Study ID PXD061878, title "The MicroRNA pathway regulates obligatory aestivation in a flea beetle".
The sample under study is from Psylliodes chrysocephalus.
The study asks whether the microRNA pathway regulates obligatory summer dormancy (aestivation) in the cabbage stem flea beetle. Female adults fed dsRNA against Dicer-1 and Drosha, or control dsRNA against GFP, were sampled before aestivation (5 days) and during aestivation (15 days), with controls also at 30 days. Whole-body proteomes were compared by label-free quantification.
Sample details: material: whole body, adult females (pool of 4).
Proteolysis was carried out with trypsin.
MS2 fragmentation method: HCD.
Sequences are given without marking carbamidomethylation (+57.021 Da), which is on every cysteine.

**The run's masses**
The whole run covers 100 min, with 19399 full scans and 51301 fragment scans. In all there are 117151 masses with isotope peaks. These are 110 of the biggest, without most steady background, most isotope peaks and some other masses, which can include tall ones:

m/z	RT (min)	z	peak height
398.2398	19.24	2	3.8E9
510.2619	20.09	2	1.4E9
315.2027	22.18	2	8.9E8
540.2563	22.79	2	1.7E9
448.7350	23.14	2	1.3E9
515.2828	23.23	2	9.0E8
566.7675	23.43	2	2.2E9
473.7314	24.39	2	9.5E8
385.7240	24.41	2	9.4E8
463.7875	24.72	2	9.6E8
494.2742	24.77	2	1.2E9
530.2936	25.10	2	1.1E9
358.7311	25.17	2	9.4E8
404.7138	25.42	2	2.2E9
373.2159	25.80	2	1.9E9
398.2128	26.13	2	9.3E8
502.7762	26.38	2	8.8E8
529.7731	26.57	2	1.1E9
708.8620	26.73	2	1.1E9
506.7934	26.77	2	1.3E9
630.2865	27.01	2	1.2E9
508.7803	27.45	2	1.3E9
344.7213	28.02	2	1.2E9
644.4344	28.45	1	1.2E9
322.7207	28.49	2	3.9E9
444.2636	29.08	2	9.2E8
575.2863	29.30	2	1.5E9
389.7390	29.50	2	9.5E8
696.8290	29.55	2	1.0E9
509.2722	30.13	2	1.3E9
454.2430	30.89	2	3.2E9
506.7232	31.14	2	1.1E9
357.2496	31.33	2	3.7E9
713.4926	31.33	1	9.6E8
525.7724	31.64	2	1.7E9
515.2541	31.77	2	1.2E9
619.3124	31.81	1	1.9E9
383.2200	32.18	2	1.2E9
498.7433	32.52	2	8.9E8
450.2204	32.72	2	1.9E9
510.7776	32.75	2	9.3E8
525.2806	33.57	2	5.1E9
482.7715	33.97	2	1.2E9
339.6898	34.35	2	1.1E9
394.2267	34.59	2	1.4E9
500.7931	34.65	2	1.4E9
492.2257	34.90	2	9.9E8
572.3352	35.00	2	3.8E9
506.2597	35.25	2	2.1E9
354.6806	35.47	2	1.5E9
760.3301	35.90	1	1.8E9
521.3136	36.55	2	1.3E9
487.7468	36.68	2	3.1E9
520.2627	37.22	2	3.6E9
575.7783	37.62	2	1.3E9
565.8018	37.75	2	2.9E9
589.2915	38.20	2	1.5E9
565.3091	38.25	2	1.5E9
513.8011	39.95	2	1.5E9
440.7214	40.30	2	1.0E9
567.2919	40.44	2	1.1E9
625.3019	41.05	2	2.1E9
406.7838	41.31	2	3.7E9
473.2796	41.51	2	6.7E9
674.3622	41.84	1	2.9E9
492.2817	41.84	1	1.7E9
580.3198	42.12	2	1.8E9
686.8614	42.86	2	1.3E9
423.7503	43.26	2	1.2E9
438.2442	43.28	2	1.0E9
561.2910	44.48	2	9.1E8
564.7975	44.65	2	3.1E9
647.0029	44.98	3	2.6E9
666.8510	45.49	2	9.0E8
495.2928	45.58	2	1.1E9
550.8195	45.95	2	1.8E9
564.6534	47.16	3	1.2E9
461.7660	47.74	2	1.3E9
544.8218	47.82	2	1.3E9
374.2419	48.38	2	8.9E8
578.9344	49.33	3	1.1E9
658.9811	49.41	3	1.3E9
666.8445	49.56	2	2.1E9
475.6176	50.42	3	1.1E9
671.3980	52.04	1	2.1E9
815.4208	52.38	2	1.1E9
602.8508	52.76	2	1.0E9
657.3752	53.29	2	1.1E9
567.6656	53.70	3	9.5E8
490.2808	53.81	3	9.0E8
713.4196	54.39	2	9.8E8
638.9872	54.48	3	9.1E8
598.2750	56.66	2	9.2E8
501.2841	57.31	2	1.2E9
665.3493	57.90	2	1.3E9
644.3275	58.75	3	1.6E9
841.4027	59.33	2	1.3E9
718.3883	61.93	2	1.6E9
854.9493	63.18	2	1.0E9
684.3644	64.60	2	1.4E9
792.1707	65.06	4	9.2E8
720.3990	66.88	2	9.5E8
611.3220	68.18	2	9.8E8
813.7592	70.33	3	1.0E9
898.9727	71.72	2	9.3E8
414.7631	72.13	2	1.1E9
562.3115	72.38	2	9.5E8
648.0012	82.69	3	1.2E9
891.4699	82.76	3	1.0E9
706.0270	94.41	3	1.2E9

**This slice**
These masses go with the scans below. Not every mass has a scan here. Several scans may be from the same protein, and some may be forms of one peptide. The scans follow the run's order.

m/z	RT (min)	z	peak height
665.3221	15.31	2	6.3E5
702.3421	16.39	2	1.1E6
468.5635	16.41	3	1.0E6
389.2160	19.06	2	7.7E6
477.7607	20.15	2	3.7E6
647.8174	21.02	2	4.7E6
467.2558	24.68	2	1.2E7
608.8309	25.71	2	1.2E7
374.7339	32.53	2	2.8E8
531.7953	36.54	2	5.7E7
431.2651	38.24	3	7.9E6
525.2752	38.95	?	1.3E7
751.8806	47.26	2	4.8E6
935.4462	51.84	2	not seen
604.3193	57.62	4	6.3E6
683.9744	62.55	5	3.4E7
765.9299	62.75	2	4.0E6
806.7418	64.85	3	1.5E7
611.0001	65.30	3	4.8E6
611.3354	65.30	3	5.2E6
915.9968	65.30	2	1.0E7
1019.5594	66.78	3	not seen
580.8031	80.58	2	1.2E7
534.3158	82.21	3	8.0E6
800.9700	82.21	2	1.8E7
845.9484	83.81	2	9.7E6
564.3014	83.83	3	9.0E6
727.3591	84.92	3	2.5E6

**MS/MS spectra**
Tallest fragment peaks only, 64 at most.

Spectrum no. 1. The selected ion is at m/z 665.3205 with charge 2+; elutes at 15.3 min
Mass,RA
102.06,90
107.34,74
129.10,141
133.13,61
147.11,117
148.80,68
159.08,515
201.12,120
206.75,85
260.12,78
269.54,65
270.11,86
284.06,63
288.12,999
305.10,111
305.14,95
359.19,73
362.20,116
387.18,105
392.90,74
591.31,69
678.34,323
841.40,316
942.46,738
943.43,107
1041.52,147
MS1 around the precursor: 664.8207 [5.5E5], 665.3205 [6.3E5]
Sequences that fit:
1. TGEVTYSTQTNK with an M+1 precursor 99%
Annotation: 147.11 (y1) | 362.20 (y3) | 591.31 (y5) | 678.34 (y6) | 841.40 (y7) | 942.46 (y8) | 1041.52 (y9) | 159.08 (b2) | 288.12 (b3) | 387.18 (b4) | 129.10 (y1-H2O) | 270.11 (b3-H2O) | 260.12 (a3) | 359.19 (a4) | 102.06 (imm(E))

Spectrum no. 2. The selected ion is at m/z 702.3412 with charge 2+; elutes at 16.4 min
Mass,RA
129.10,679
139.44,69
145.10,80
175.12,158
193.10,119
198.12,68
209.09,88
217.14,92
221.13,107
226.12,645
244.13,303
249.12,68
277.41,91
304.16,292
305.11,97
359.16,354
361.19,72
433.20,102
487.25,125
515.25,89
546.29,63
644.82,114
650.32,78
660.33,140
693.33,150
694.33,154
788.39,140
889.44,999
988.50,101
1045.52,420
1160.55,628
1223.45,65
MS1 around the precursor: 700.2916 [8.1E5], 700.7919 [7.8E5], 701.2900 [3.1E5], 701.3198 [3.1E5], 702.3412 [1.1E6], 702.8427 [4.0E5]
Sequences that fit:
1. DKDGVTQNIEER 99%
Annotation: 175.12 (y1) | 304.16 (y2) | 433.20 (y3) | 546.29 (y4) | 660.33 (y5) | 788.39 (y6) | 889.44 (y7) | 988.50 (y8) | 1045.52 (y9) | 1160.55 (y10) | 644.82 (y11++) | 244.13 (b2) | 359.16 (b3) | 515.25 (b5) | 226.12 (b2-H2O) | 487.25 (a5) | 693.33 (p-H2O++)

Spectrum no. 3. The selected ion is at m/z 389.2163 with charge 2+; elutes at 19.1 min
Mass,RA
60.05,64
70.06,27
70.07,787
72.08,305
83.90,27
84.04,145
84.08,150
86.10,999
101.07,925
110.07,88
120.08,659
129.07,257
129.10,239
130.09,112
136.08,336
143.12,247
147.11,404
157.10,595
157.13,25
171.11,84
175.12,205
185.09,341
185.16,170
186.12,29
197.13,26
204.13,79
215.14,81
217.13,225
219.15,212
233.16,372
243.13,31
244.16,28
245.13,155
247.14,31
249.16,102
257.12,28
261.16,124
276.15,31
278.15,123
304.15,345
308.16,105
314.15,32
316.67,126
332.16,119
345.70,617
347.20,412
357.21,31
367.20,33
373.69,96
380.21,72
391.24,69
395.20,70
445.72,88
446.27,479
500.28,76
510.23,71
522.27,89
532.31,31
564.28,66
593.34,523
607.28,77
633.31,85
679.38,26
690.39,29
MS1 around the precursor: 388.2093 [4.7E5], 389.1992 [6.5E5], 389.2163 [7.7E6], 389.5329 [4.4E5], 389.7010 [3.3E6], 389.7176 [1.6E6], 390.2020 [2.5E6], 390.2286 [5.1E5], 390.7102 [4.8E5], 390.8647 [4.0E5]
Sequences that fit:
1. SPFVTAR 98%
Annotation: 175.12 (y1) | 347.20 (y3) | 446.27 (y4) | 593.34 (y5) | 690.39 (y6) | 345.70 (y6++) | 185.09 (b2) | 332.16 (b3) | 314.15 (b3-H2O) | 60.05 (a1) | 157.10 (a2) | 380.21 (p-H2O++) | 217.13 (internal PF-CO) | 219.15 (internal FV-CO) | 245.13 (internal PF) | 247.14 (internal FV) | 70.07 (imm(P)) | 72.08 (imm(V)) | 120.08 (imm(F))

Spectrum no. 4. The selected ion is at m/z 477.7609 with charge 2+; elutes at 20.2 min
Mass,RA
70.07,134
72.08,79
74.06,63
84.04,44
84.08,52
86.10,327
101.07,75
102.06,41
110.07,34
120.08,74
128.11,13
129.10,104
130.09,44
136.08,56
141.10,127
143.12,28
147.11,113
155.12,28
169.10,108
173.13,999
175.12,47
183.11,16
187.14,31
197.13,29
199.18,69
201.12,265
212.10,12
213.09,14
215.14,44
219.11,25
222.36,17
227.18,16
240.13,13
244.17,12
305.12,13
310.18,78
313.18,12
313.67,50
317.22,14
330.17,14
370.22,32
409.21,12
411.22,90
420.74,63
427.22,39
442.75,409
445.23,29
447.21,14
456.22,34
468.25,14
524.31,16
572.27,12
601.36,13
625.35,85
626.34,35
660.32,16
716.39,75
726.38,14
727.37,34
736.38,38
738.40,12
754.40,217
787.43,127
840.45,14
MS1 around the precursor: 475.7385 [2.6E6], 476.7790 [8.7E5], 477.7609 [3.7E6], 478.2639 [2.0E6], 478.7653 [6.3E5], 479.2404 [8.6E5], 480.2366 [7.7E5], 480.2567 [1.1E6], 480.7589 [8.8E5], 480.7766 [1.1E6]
Sequences that fit:
1. TVETITYK 99%
Annotation: 147.11 (y1) | 310.18 (y2) | 411.22 (y3) | 524.31 (y4) | 625.35 (y5) | 754.40 (y6) | 201.12 (b2) | 330.17 (b3) | 129.10 (y1-H2O) | 130.09 (y1-NH3) | 736.38 (y6-H2O) | 183.11 (b2-H2O) | 74.06 (a1) | 173.13 (a2) | 187.14 (internal TI-CO) | 197.13 (internal TI-H2O) | 215.14 (internal TI) | 445.23 (internal ETIT) | 72.08 (imm(V)) | 84.04 (imm(E-H2O)) | 84.08 (imm(K-NH3)) | 86.10 (imm(L/I)) | 102.06 (imm(E)) | 136.08 (imm(Y))

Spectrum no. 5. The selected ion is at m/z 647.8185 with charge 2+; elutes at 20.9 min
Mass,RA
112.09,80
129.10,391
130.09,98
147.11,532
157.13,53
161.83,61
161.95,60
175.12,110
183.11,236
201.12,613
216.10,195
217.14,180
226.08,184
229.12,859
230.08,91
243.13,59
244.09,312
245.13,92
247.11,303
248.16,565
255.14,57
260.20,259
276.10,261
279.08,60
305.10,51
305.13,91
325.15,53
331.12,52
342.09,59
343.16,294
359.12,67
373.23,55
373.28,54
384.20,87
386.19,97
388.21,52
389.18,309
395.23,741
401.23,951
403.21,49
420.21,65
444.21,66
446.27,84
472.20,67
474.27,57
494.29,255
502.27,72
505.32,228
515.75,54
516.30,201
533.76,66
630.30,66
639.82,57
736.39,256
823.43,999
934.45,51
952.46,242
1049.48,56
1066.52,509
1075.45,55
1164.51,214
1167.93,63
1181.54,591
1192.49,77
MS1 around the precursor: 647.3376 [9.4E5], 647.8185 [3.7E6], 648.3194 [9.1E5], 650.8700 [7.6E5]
Sequences that fit:
1. IDNESNQVFTK 99%
Annotation: 147.11 (y1) | 248.16 (y2) | 395.23 (y3) | 494.29 (y4) | 736.39 (y6) | 823.43 (y7) | 952.46 (y8) | 1066.52 (y9) | 533.76 (y9++) | 1181.54 (y10) | 229.12 (b2) | 343.16 (b3) | 472.20 (b4) | 129.10 (y1-H2O) | 130.09 (y1-NH3) | 403.21 (y7-H2O++) | 934.45 (y8-H2O) | 1049.48 (y9-NH3) | 1164.51 (y10-NH3) | 325.15 (b3-H2O) | 201.12 (a2) | 444.21 (a4) | 216.10 (internal NE-CO) | 226.08 (internal NE-H2O) | 230.08 (internal DN) | 244.09 (internal NE) | 331.12 (internal NES) | 359.12 (internal DNE)

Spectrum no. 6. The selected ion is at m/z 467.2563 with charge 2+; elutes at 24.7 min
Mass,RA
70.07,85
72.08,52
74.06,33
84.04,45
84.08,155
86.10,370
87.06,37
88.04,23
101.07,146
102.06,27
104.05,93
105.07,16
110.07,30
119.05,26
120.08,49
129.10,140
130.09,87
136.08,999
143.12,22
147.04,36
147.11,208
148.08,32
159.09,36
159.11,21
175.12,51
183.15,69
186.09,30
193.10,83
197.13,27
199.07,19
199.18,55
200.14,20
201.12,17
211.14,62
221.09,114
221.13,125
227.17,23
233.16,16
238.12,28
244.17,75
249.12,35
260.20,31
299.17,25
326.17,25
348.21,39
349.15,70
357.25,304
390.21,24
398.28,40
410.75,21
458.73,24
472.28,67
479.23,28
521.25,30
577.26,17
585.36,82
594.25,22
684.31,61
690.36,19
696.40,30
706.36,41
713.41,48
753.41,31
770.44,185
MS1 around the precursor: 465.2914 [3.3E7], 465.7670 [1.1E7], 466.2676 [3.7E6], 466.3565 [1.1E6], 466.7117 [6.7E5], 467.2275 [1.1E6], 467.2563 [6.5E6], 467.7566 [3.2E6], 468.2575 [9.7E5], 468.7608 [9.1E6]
Sequences that fit:
1. YGQIDPIK 99%
Annotation: 147.11 (y1) | 260.20 (y2) | 357.25 (y3) | 472.28 (y4) | 585.36 (y5) | 713.41 (y6) | 770.44 (y7) | 221.09 (b2) | 349.15 (b3) | 577.26 (b5) | 129.10 (y1-H2O) | 130.09 (y1-NH3) | 696.40 (y6-NH3) | 348.21 (y6-H2O++) | 753.41 (y7-NH3) | 193.10 (a2) | 183.15 (internal PI-CO) | 186.09 (internal GQ) | 211.14 (internal PI) | 299.17 (internal GQI) | 326.17 (internal IDP) | 70.07 (imm(P)) | 84.04 (imm(Q-NH3)) | 84.08 (imm(K-NH3)) | 86.10 (imm(L/I)) | 88.04 (imm(D)) | 101.07 (imm(Q)) | 136.08 (imm(Y))

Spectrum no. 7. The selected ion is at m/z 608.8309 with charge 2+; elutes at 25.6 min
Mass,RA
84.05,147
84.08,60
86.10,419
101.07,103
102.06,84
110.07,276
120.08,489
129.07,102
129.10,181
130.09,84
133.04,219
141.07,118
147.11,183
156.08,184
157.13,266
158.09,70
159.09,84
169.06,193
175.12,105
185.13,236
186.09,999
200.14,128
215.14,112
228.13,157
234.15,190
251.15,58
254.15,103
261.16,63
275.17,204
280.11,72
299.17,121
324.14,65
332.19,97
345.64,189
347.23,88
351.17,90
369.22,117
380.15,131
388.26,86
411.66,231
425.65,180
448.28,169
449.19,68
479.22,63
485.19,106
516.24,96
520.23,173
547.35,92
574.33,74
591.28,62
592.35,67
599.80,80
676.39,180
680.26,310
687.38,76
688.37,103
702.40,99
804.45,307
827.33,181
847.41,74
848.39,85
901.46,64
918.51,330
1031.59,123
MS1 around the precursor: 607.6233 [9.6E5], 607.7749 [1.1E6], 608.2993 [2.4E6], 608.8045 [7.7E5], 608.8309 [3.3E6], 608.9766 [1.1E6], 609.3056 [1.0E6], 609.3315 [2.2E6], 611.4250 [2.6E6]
Sequences that fit:
1. ANLNGAEVTLSK 99%
Annotation: 147.11 (y1) | 234.15 (y2) | 347.23 (y3) | 448.28 (y4) | 547.35 (y5) | 676.39 (y6) | 804.45 (y8) | 918.51 (y9) | 1031.59 (y10) | 186.09 (b2) | 299.17 (b3) | 129.10 (y1-H2O) | 130.09 (y1-NH3) | 901.46 (y9-NH3) | 169.06 (b2-NH3) | 158.09 (a2) | 84.05 (imm(E-H2O)) | 84.08 (imm(K-NH3)) | 86.10 (imm(L/I)) | 102.06 (imm(E))

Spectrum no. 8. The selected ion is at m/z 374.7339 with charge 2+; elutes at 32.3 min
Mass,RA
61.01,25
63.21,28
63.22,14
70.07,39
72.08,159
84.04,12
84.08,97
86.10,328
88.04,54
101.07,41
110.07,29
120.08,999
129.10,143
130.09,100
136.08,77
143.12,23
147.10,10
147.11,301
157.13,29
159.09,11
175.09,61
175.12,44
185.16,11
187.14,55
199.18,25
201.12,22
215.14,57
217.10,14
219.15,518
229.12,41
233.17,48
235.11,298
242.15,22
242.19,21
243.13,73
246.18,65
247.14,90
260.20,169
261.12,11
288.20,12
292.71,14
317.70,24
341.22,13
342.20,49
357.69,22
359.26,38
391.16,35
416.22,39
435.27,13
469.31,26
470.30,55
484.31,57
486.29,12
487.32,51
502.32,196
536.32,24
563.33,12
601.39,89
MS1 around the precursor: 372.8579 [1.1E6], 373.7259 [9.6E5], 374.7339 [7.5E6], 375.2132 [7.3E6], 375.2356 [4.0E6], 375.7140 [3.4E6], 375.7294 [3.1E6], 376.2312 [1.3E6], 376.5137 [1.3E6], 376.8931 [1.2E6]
Sequences that fit: no confident match

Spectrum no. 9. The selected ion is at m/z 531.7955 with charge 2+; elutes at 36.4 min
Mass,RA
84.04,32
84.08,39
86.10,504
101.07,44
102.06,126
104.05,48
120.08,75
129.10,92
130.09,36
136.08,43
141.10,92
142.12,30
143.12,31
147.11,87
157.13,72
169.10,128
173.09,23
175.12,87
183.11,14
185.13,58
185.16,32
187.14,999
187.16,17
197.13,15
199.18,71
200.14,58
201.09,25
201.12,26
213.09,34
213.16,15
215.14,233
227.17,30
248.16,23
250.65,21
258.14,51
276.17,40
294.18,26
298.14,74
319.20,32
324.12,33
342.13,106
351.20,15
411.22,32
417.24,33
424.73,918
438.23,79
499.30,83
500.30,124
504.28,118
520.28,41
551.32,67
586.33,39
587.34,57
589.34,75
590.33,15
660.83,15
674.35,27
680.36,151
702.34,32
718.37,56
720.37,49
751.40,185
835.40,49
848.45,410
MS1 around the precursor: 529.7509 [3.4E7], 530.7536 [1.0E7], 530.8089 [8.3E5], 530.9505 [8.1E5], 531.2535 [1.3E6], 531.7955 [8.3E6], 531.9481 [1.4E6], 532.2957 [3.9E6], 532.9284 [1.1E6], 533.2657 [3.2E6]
Sequences that fit:
1. TIPAEISGFK 99%
Annotation: 147.11 (y1) | 294.18 (y2) | 351.20 (y3) | 438.23 (y4) | 551.32 (y5) | 276.17 (y5++) | 680.36 (y6) | 751.40 (y7) | 848.45 (y8) | 424.73 (y8++) | 215.14 (b2) | 129.10 (y1-H2O) | 130.09 (y1-NH3) | 197.13 (b2-H2O) | 187.14 (a2) | 141.10 (internal PA-CO) | 169.10 (internal PA) | 173.09 (internal AE-CO) | 183.11 (internal IS-H2O) | 201.09 (internal AE) | 201.12 (internal IS) | 258.14 (internal ISG) | 298.14 (internal PAE) | 411.22 (internal IPAE) | 84.04 (imm(E-H2O)) | 84.08 (imm(K-NH3)) | 86.10 (imm(L/I)) | 102.06 (imm(E)) | 120.08 (imm(F))

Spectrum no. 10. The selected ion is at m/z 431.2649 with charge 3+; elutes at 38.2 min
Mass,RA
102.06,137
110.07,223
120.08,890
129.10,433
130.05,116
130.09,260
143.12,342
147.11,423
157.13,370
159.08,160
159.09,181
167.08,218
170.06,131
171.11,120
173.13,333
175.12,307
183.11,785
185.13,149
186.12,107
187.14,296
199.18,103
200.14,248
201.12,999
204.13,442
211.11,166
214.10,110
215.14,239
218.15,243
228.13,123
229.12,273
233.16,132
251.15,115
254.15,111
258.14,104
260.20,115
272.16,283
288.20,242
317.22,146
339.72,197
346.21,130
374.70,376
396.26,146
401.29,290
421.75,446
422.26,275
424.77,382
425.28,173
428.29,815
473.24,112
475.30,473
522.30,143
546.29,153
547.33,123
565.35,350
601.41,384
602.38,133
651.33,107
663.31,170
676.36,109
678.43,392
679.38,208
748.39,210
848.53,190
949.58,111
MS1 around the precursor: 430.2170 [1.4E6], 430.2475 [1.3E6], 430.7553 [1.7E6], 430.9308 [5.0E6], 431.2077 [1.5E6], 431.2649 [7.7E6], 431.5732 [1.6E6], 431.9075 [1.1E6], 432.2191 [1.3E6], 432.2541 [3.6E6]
Sequences that fit:
1. EVITGILHPIAK with an M+1 precursor 99%
Annotation: 147.11 (y1) | 218.15 (y2) | 428.29 (y4) | 565.35 (y5) | 678.43 (y6) | 339.72 (y6++) | 396.26 (y7++) | 848.53 (y8) | 424.77 (y8++) | 949.58 (y9) | 475.30 (y9++) | 229.12 (b2) | 129.10 (y1-H2O) | 130.09 (y1-NH3) | 200.14 (y2-H2O) | 211.11 (b2-H2O) | 102.06 (a1) | 201.12 (a2) | 254.15 (internal ITG-H2O) | 272.16 (internal ITG) | 110.07 (imm(H))

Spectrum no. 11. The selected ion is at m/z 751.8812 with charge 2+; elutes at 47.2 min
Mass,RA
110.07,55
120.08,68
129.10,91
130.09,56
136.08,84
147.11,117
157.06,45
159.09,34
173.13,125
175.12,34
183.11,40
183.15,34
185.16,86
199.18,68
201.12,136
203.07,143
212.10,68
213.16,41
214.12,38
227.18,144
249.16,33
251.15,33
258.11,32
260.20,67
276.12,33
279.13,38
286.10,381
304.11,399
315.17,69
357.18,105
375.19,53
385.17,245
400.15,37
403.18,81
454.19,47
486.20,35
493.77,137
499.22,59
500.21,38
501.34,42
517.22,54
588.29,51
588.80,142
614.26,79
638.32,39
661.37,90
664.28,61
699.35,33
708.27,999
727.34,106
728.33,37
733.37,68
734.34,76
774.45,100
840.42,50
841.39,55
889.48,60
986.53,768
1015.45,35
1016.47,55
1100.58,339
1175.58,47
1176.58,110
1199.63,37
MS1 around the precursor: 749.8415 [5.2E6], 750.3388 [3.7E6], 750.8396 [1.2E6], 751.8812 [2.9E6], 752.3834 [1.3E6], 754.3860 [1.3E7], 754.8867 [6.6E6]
Sequences that fit:
1. SDTVNPDLCQIIK 99%
Annotation: 147.11 (y1) | 260.20 (y2) | 501.34 (y4) | 661.37 (y5) | 774.45 (y6) | 889.48 (y7) | 986.53 (y8) | 493.77 (y8++) | 1100.58 (y9) | 1199.63 (y10) | 203.07 (b2) | 304.11 (b3) | 403.18 (b4) | 517.22 (b5) | 129.10 (y1-H2O) | 130.09 (y1-NH3) | 286.10 (b3-H2O) | 385.17 (b4-H2O) | 499.22 (b5-H2O) | 276.12 (a3) | 375.19 (a4) | 173.13 (internal TV-CO) | 183.11 (internal TV-H2O) | 199.18 (internal II-CO) | 201.12 (internal TV) | 212.10 (internal NP) | 214.12 (internal VN) | 227.18 (internal II) | 315.17 (internal TVN) | 486.20 (internal PDLC) | 614.26 (internal PDLCQ) | 727.34 (internal PDLCQI)

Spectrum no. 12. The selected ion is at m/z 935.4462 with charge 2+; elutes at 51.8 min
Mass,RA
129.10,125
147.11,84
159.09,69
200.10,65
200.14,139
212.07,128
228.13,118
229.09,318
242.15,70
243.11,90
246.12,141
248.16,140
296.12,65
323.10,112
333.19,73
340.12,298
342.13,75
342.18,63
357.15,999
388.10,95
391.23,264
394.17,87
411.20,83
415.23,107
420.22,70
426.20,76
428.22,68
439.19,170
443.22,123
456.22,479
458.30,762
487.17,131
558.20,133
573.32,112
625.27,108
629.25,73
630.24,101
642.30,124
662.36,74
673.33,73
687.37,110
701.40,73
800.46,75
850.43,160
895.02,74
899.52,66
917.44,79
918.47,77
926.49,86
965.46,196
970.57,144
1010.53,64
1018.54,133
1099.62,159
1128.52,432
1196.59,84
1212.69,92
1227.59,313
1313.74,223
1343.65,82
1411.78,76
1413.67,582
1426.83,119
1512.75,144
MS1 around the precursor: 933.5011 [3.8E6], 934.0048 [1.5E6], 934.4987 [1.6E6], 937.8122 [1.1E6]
Sequences that fit:
1. NNQVWVYDYNDPITK with an M+1 precursor 99%
Annotation: 147.11 (y1) | 248.16 (y2) | 458.30 (y4) | 687.37 (y6) | 850.43 (y7) | 965.46 (y8) | 1128.52 (y9) | 1227.59 (y10) | 1413.67 (y11) | 1512.75 (y12) | 229.09 (b2) | 357.15 (b3) | 456.22 (b4) | 642.30 (b5) | 129.10 (y1-H2O) | 212.07 (b2-NH3) | 340.12 (b3-NH3) | 439.19 (b4-NH3) | 625.27 (b5-NH3) | 428.22 (a4) | 200.14 (internal QV-CO) | 228.13 (internal QV) | 243.11 (internal NQ) | 342.18 (internal NQV) | 159.09 (imm(W))

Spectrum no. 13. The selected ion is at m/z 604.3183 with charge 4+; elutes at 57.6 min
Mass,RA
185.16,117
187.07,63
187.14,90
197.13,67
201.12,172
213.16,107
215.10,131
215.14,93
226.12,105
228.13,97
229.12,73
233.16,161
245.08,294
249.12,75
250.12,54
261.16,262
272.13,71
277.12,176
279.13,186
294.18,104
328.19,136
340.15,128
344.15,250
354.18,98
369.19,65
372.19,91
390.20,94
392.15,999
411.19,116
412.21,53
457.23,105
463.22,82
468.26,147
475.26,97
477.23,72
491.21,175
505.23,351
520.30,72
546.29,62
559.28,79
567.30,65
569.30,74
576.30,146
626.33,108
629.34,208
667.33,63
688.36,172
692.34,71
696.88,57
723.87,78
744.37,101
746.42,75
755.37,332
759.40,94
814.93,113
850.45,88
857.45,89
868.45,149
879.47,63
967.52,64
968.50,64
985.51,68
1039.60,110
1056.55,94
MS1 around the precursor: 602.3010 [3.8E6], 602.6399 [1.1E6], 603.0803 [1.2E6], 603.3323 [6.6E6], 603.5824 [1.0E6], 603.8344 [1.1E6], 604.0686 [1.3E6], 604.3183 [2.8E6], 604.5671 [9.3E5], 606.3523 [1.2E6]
Sequences that fit:
1. RDPVTGELVLNYAQIDPTHFK with an M+1 precursor 99%
Annotation: 294.18 (y2) | 629.34 (y5) | 744.37 (y6) | 857.45 (y7) | 985.51 (y8) | 1056.55 (y9) | 667.33 (y11++) | 723.87 (y12++) | 272.13 (b2) | 369.19 (b3) | 468.26 (b4) | 569.30 (b5) | 626.33 (b6) | 755.37 (b7) | 868.45 (b8) | 967.52 (b9) | 226.12 (b4-NH3++) | 850.45 (b8-H2O) | 475.26 (b9-H2O++)

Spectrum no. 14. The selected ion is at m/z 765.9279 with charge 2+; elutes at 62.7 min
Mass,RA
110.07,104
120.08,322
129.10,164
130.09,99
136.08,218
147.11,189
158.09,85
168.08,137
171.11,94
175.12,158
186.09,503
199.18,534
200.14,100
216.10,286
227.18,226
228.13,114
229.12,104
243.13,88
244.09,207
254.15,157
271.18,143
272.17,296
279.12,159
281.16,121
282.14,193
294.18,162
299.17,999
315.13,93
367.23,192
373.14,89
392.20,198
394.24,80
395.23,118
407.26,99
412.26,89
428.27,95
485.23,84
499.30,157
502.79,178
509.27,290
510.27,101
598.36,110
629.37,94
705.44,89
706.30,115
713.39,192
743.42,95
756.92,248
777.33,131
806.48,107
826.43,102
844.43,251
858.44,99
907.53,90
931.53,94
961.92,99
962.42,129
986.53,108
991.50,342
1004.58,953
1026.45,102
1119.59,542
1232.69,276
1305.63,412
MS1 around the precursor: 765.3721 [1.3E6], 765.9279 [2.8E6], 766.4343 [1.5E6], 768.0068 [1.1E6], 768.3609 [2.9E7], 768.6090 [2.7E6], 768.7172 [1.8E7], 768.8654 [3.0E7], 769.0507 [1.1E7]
Sequences that fit:
1. QGIIDPTTGQILFK 99%
Annotation: 147.11 (y1) | 294.18 (y2) | 407.26 (y3) | 705.44 (y6) | 806.48 (y7) | 907.53 (y8) | 1004.58 (y9) | 502.79 (y9++) | 1119.59 (y10) | 1232.69 (y11) | 186.09 (b2) | 299.17 (b3) | 412.26 (b4) | 826.43 (b8) | 129.10 (y1-H2O) | 130.09 (y1-NH3) | 168.08 (b2-H2O) | 281.16 (b3-H2O) | 282.14 (b3-NH3) | 394.24 (b4-H2O) | 395.23 (b4-NH3) | 509.27 (b5-H2O) | 158.09 (a2) | 271.18 (a3) | 756.92 (p-H2O++) | 171.11 (internal GI) | 199.18 (internal II-CO) | 227.18 (internal II) | 229.12 (internal ID) | 485.23 (internal PTTGQ) | 120.08 (imm(F))

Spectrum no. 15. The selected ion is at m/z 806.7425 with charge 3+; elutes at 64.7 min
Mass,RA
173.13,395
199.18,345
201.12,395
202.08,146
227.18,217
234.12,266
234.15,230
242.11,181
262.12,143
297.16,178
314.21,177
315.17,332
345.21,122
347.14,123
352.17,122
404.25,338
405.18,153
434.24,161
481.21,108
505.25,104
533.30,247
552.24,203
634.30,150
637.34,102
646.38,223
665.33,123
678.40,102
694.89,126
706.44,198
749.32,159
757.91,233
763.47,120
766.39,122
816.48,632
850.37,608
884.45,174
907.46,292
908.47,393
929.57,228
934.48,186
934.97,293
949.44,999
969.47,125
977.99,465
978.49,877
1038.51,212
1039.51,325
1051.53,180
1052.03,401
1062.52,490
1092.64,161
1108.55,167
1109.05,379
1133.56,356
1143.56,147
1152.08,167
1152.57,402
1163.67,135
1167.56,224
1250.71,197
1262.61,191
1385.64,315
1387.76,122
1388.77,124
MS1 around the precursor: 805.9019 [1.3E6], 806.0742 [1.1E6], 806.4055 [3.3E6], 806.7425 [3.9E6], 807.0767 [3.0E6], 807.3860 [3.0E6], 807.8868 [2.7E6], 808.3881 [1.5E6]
Sequences that fit:
1. LSNFSTSYEHSAYIGLLEGLSK with an M+2 precursor 99%
Annotation: 234.15 (y2) | 404.25 (y4) | 533.30 (y5) | 646.38 (y6) | 816.48 (y8) | 929.57 (y9) | 1092.64 (y10) | 1163.67 (y11) | 1250.71 (y12) | 1387.76 (y13) | 934.48 (y17++) | 977.99 (y18++) | 1051.53 (y19++) | 1108.55 (y20++) | 1152.08 (y21++) | 201.12 (b2) | 315.17 (b3) | 969.47 (y18-NH3++) | 1143.56 (y21-NH3++) | 297.16 (b3-H2O) | 173.13 (a2) | 934.97 (y17++ 13C) | 978.49 (y18++ 13C) | 1052.03 (y19++ 13C) | 1109.05 (y20++ 13C) | 1152.57 (y21++ 13C) | 1388.77 (y13 13C)

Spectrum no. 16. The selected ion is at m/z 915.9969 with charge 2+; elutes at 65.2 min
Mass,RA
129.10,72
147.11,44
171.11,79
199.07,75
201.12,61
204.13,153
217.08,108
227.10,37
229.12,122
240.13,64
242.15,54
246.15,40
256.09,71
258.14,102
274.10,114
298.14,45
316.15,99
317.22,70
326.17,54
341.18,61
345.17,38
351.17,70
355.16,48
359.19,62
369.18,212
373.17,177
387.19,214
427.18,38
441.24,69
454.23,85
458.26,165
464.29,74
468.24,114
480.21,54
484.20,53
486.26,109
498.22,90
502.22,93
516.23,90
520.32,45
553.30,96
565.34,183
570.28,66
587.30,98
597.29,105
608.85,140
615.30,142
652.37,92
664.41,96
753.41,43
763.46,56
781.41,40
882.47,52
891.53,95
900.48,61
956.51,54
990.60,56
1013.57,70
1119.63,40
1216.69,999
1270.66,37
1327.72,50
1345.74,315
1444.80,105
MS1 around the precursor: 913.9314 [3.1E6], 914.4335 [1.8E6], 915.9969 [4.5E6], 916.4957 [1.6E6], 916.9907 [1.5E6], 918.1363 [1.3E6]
Sequences that fit:
1. LGSEVEPEVQVVTFIGK 99%
Annotation: 147.11 (y1) | 204.13 (y2) | 317.22 (y3) | 464.29 (y4) | 565.34 (y5) | 664.41 (y6) | 763.46 (y7) | 891.53 (y8) | 990.60 (y9) | 1119.63 (y10) | 1216.69 (y11) | 608.85 (y11++) | 1345.74 (y12) | 1444.80 (y13) | 171.11 (b2) | 258.14 (b3) | 387.19 (b4) | 486.26 (b5) | 615.30 (b6) | 129.10 (y1-H2O) | 1327.72 (y12-H2O) | 240.13 (b3-H2O) | 369.18 (b4-H2O) | 468.24 (b5-H2O) | 597.29 (b6-H2O) | 359.19 (a4) | 458.26 (a5) | 587.30 (a6) | 199.07 (internal SE-H2O) | 201.12 (internal VT) | 217.08 (internal SE) | 227.10 (internal EP) | 229.12 (internal EV) | 256.09 (internal GSE-H2O) | 274.10 (internal GSE) | 298.14 (internal SEV-H2O) | 316.15 (internal SEV) | 326.17 (internal VEP) | 373.17 (internal GSEV) | 454.23 (internal PEVQ) | 553.30 (internal PEVQV) | 652.37 (internal PEVQVV)

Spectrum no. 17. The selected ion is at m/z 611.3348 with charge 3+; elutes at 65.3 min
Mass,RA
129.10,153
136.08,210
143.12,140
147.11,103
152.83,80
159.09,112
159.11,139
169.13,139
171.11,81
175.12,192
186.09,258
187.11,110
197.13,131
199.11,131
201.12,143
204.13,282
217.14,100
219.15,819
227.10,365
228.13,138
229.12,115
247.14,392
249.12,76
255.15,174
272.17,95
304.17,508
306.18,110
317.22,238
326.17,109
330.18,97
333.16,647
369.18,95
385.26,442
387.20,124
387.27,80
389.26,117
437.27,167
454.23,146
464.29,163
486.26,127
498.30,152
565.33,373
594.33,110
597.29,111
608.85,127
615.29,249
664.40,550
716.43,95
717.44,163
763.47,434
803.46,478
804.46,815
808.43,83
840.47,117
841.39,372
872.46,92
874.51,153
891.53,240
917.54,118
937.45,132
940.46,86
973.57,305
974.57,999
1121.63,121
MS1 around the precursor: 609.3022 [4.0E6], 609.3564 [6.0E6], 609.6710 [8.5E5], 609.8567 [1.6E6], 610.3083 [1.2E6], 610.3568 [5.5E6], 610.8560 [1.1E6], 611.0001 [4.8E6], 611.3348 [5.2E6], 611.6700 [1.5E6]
Sequences that fit:
1. LGSEVEPEVQVVTFIGK with an M+1 precursor 99%
Annotation: 147.11 (y1) | 204.13 (y2) | 317.22 (y3) | 159.11 (y3++) | 464.29 (y4) | 565.33 (y5) | 664.40 (y6) | 763.47 (y7) | 891.53 (y8) | 608.85 (y11++) | 171.11 (b2) | 486.26 (b5) | 615.29 (b6) | 841.39 (b8) | 940.46 (b9) | 129.10 (y1-H2O) | 187.11 (y2-NH3) | 874.51 (y8-NH3) | 437.27 (y8-H2O++) | 973.57 (y9-NH3) | 369.18 (b4-H2O) | 597.29 (b6-H2O) | 143.12 (a2) | 326.17 (internal VEP) | 454.23 (internal PEVQ) | 974.57 (y9-NH3 13C)

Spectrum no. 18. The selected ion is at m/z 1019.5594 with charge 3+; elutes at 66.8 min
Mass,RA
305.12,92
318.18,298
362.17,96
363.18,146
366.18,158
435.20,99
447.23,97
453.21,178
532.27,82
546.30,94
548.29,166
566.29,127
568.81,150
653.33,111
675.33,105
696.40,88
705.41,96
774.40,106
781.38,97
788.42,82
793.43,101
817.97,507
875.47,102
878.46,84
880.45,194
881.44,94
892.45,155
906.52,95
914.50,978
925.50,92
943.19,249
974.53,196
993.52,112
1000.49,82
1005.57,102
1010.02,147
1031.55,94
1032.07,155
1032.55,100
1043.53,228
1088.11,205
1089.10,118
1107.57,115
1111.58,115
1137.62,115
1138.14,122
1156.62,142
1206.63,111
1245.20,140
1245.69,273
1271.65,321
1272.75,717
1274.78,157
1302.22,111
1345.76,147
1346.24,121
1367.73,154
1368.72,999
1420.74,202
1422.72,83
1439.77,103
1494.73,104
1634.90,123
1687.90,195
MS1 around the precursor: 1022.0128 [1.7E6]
Sequences that fit:
1. IDHSLSQVINVVDPQHPAVVITTITTTR with an M+2 precursor 99%
Annotation: 793.43 (y7) | 906.52 (y8) | 1272.75 (y12) | 705.41 (y13++) | 1634.90 (y15) | 817.97 (y15++) | 875.47 (y16++) | 974.53 (y18++) | 1031.55 (y19++) | 1088.11 (y20++) | 1137.62 (y21++) | 1245.20 (y23++) | 366.18 (b3) | 453.21 (b4) | 566.29 (b5) | 653.33 (b6) | 781.38 (b7) | 880.45 (b8) | 993.52 (b9) | 1107.57 (b10) | 1206.63 (b11) | 1420.74 (b13) | 696.40 (y13-H2O++) | 435.20 (b4-H2O) | 548.29 (b5-H2O) | 363.18 (internal PQH) | 1245.69 (y23++ 13C)

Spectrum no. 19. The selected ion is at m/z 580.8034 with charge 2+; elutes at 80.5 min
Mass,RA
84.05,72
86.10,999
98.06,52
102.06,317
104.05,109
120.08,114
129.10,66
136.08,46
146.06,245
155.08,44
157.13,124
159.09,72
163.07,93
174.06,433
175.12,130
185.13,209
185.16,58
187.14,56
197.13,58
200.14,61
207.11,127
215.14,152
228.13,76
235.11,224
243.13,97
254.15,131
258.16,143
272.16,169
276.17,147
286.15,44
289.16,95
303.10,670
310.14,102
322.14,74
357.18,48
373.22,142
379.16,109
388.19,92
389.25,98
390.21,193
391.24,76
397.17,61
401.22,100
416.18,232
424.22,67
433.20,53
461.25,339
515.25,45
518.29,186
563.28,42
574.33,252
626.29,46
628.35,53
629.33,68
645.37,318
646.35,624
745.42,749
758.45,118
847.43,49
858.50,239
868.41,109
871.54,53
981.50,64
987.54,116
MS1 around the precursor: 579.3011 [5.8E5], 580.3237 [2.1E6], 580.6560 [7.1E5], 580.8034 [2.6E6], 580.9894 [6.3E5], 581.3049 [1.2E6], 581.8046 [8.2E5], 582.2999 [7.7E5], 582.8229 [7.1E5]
Sequences that fit:
1. [+42.0106]-MEIVQEITR 99%
Annotation: 175.12 (y1) | 276.17 (y2) | 389.25 (y3) | 518.29 (y4) | 646.35 (y5) | 745.42 (y6) | 858.50 (y7) | 987.54 (y8) | 174.06 (b1) | 303.10 (b2) | 416.18 (b3) | 515.25 (b4) | 628.35 (y5-H2O) | 629.33 (y5-NH3) | 626.29 (b5-NH3) | 868.41 (b7-NH3) | 146.06 (a1) | 388.19 (a3) | 187.14 (internal IT-CO) | 197.13 (internal IT-H2O) | 200.14 (internal VQ-CO) | 215.14 (internal IT) | 228.13 (internal VQ) | 243.13 (internal EI) | 357.18 (internal VQE) | 84.05 (imm(E-H2O)) | 86.10 (imm(L/I)) | 102.06 (imm(E)) | 104.05 (imm(M))
Probable second peptide in the scan: WVGGPEIELIAIATGGR (3+), giving 286.15 (b2) | 289.16 (y3) | 390.21 (y4) | 461.25 (y5) | 574.33 (y6) | 645.37 (y7) | 758.45 (y8) | 871.54 (y9) | 981.50 (b9)

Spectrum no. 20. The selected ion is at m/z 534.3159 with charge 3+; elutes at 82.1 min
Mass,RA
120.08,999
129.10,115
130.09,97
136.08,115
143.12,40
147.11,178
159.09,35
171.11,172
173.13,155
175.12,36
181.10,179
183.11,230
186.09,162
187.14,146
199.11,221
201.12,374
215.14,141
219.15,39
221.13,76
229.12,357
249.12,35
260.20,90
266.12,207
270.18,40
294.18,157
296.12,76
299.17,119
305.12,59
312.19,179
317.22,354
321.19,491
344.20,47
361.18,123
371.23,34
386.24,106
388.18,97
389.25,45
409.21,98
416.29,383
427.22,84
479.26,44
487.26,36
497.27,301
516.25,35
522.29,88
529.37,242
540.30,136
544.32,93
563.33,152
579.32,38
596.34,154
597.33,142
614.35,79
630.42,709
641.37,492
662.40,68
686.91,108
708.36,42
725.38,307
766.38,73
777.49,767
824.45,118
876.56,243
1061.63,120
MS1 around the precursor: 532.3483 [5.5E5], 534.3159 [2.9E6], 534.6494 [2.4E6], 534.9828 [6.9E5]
Sequences that fit:
1. LDPTLGQVFTIVGLK 99%
Annotation: 147.11 (y1) | 260.20 (y2) | 317.22 (y3) | 416.29 (y4) | 529.37 (y5) | 630.42 (y6) | 777.49 (y7) | 389.25 (y7++) | 876.56 (y8) | 1061.63 (y10) | 686.91 (y13++) | 229.12 (b2) | 427.22 (b4) | 540.30 (b5) | 597.33 (b6) | 725.38 (b7) | 824.45 (b8) | 129.10 (y1-H2O) | 130.09 (y1-NH3) | 409.21 (b4-H2O) | 522.29 (b5-H2O) | 579.32 (b6-H2O) | 708.36 (b7-NH3) | 201.12 (a2) | 143.12 (internal LG-CO) | 171.11 (internal LG) | 181.10 (internal PT-H2O) | 186.09 (internal GQ) | 187.14 (internal TL-CO) | 199.11 (internal PT) | 215.14 (internal TL) | 221.13 (internal FT-CO) | 249.12 (internal FT) | 270.18 (internal IVG) | 294.18 (internal PTL-H2O) | 299.17 (internal LGQ) | 312.19 (internal PTL) | 371.23 (internal TIVG) | 497.27 (internal PTLGQ) | 120.08 (imm(F))

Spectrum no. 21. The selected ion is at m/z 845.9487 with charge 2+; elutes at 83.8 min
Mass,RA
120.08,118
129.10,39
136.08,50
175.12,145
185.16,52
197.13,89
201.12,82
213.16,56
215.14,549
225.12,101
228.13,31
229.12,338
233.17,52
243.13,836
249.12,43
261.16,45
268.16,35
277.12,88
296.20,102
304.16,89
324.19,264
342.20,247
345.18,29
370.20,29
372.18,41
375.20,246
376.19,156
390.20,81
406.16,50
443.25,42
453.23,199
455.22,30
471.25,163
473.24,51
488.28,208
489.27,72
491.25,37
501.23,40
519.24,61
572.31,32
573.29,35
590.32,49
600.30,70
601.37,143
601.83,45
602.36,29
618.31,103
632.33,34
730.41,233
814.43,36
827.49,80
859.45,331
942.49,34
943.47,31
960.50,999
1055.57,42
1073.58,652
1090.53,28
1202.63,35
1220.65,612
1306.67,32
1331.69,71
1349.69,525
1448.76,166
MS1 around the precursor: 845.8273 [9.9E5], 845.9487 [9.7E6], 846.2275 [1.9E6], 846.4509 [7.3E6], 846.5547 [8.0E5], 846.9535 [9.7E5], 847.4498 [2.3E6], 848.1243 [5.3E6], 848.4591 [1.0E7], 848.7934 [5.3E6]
Sequences that fit:
1. ELVEFLTEEILAER 99%
Annotation: 175.12 (y1) | 304.16 (y2) | 375.20 (y3) | 488.28 (y4) | 601.37 (y5) | 730.41 (y6) | 859.45 (y7) | 960.50 (y8) | 1073.58 (y9) | 1220.65 (y10) | 1349.69 (y11) | 1448.76 (y12) | 243.13 (b2) | 342.20 (b3) | 471.25 (b4) | 618.31 (b5) | 1090.53 (b9) | 942.49 (y8-H2O) | 1055.57 (y9-H2O) | 1202.63 (y10-H2O) | 601.83 (y10-H2O++) | 1331.69 (y11-H2O) | 225.12 (b2-H2O) | 324.19 (b3-H2O) | 453.23 (b4-H2O) | 600.30 (b5-H2O) | 814.43 (b7-H2O) | 943.47 (b8-H2O) | 215.14 (a2) | 443.25 (a4) | 590.32 (a5) | 185.16 (internal LV-CO) | 201.12 (internal VE-CO) | 213.16 (internal LV) | 229.12 (internal VE) | 233.17 (internal FL-CO) | 249.12 (internal EF-CO) | 261.16 (internal FL) | 277.12 (internal EF) | 376.19 (internal VEF) | 390.20 (internal EFL) | 489.27 (internal LVEF) | 491.25 (internal EFLT) | 120.08 (imm(F))

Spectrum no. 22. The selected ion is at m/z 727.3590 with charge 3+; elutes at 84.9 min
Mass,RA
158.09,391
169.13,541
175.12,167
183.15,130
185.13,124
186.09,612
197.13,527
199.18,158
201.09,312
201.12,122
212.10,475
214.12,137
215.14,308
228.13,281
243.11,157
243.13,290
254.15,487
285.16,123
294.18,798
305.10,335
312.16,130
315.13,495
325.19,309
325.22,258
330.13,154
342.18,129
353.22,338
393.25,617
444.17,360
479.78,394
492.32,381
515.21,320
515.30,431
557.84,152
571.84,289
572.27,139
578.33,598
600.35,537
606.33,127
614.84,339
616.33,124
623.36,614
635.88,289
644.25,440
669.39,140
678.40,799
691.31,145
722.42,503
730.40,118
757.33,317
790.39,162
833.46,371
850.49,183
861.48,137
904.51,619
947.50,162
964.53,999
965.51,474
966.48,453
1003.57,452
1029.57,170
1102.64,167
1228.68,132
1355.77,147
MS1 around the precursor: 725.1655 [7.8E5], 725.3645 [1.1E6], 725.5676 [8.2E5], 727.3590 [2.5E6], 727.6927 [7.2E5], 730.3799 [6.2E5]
Sequences that fit:
1. NAEEAELEDTLNQVMVVFK with an M+1 precursor 99%
Annotation: 294.18 (y2) | 393.25 (y3) | 197.13 (y3++) | 492.32 (y4) | 623.36 (y5) | 722.42 (y6) | 850.49 (y7) | 964.53 (y8) | 186.09 (b2) | 315.13 (b3) | 444.17 (b4) | 515.21 (b5) | 644.25 (b6) | 757.33 (b7) | 606.33 (y5-NH3) | 833.46 (y7-NH3) | 947.50 (y8-NH3) | 158.09 (a2) | 330.13 (internal AEE) | 342.18 (internal NQV)

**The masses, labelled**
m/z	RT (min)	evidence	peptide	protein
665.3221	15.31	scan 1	TGEVTYSTQTNK with an M+1 precursor	Moesin/ezrin/radixin homolog 1 (A0A9P0D1A4)
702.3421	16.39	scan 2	DKDGVTQNIEER	Moesin/ezrin/radixin homolog 1 (A0A9P0D1A4)
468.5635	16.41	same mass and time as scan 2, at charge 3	DKDGVTQNIEER	Moesin/ezrin/radixin homolog 1 (A0A9P0D1A4)
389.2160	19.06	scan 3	SPFVTAR	Moesin/ezrin/radixin homolog 1 (A0A9P0D1A4)
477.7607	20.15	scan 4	TVETITYK	Moesin/ezrin/radixin homolog 1 (A0A9P0D1A4)
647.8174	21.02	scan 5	IDNESNQVFTK	Moesin/ezrin/radixin homolog 1 (A0A9P0D1A4)
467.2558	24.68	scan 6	YGQIDPIK	Moesin/ezrin/radixin homolog 1 (A0A9P0D1A4)
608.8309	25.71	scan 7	ANLNGAEVTLSK	Complement component 1 Q subcomponent-binding protein, mitochondrial (A0A9P0CRZ9)
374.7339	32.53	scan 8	unknown	-
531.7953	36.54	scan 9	TIPAEISGFK	Complement component 1 Q subcomponent-binding protein, mitochondrial (A0A9P0CRZ9)
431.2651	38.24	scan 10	EVITGILHPIAK with an M+1 precursor	Moesin/ezrin/radixin homolog 1 (A0A9P0D1A4)
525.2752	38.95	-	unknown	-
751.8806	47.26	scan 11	SDTVNPDLCQIIK	Moesin/ezrin/radixin homolog 1 (A0A9P0D1A4)
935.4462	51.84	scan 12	NNQVWVYDYNDPITK with an M+1 precursor	Moesin/ezrin/radixin homolog 1 (A0A9P0D1A4)
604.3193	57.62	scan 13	RDPVTGELVLNYAQIDPTHFK with an M+1 precursor	Moesin/ezrin/radixin homolog 1 (A0A9P0D1A4)
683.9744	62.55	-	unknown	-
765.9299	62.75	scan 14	QGIIDPTTGQILFK	Moesin/ezrin/radixin homolog 1 (A0A9P0D1A4)
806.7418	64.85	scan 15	LSNFSTSYEHSAYIGLLEGLSK with an M+2 precursor	Complement component 1 Q subcomponent-binding protein, mitochondrial (A0A9P0CRZ9)
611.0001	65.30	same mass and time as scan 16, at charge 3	LGSEVEPEVQVVTFIGK	Moesin/ezrin/radixin homolog 1 (A0A9P0D1A4)
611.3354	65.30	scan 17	LGSEVEPEVQVVTFIGK with an M+1 precursor	Moesin/ezrin/radixin homolog 1 (A0A9P0D1A4)
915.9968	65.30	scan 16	LGSEVEPEVQVVTFIGK	Moesin/ezrin/radixin homolog 1 (A0A9P0D1A4)
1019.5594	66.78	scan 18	IDHSLSQVINVVDPQHPAVVITTITTTR with an M+2 precursor	Moesin/ezrin/radixin homolog 1 (A0A9P0D1A4)
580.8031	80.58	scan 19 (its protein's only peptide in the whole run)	[+42.0106]-MEIVQEITR	Triadin (A0A9P0G8C4) (rests on one peptide)
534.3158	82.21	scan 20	LDPTLGQVFTIVGLK	Moesin/ezrin/radixin homolog 1 (A0A9P0D1A4)
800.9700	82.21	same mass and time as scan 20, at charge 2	LDPTLGQVFTIVGLK	Moesin/ezrin/radixin homolog 1 (A0A9P0D1A4)
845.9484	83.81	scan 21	ELVEFLTEEILAER	Complement component 1 Q subcomponent-binding protein, mitochondrial (A0A9P0CRZ9)
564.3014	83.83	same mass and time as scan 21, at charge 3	ELVEFLTEEILAER	Complement component 1 Q subcomponent-binding protein, mitochondrial (A0A9P0CRZ9)
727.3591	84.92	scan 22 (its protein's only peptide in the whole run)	NAEEAELEDTLNQVMVVFK with an M+1 precursor	Cullin-1 (A0A9P0CQF1) (rests on one peptide)

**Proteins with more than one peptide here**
- Scans 1, 2, 3, 4, 5, 6, 10, 11, 12, 13, 14, 16, 17, 18 and 20: 14 peptides of Moesin/ezrin/radixin homolog 1 (PSYICH_LOCUS12471, A0A9P0D1A4). These scans cover residues 1316-1343, 1598-1609, 1702-1716, 1924-1953, 1986-1993, 2010-2023, 2070-2084, 2127-2137, 2285-2305, 2372-2383, 2389-2400, 2410-2416 and 2575-2582 of its 2639 residues.
- Scans 7, 9, 15 and 21: 4 peptides of Complement component 1 Q subcomponent-binding protein, mitochondrial (PSYICH_LOCUS7990, A0A9P0CRZ9). These scans cover residues 76-89, 96-117 and 240-261 of its 266 residues.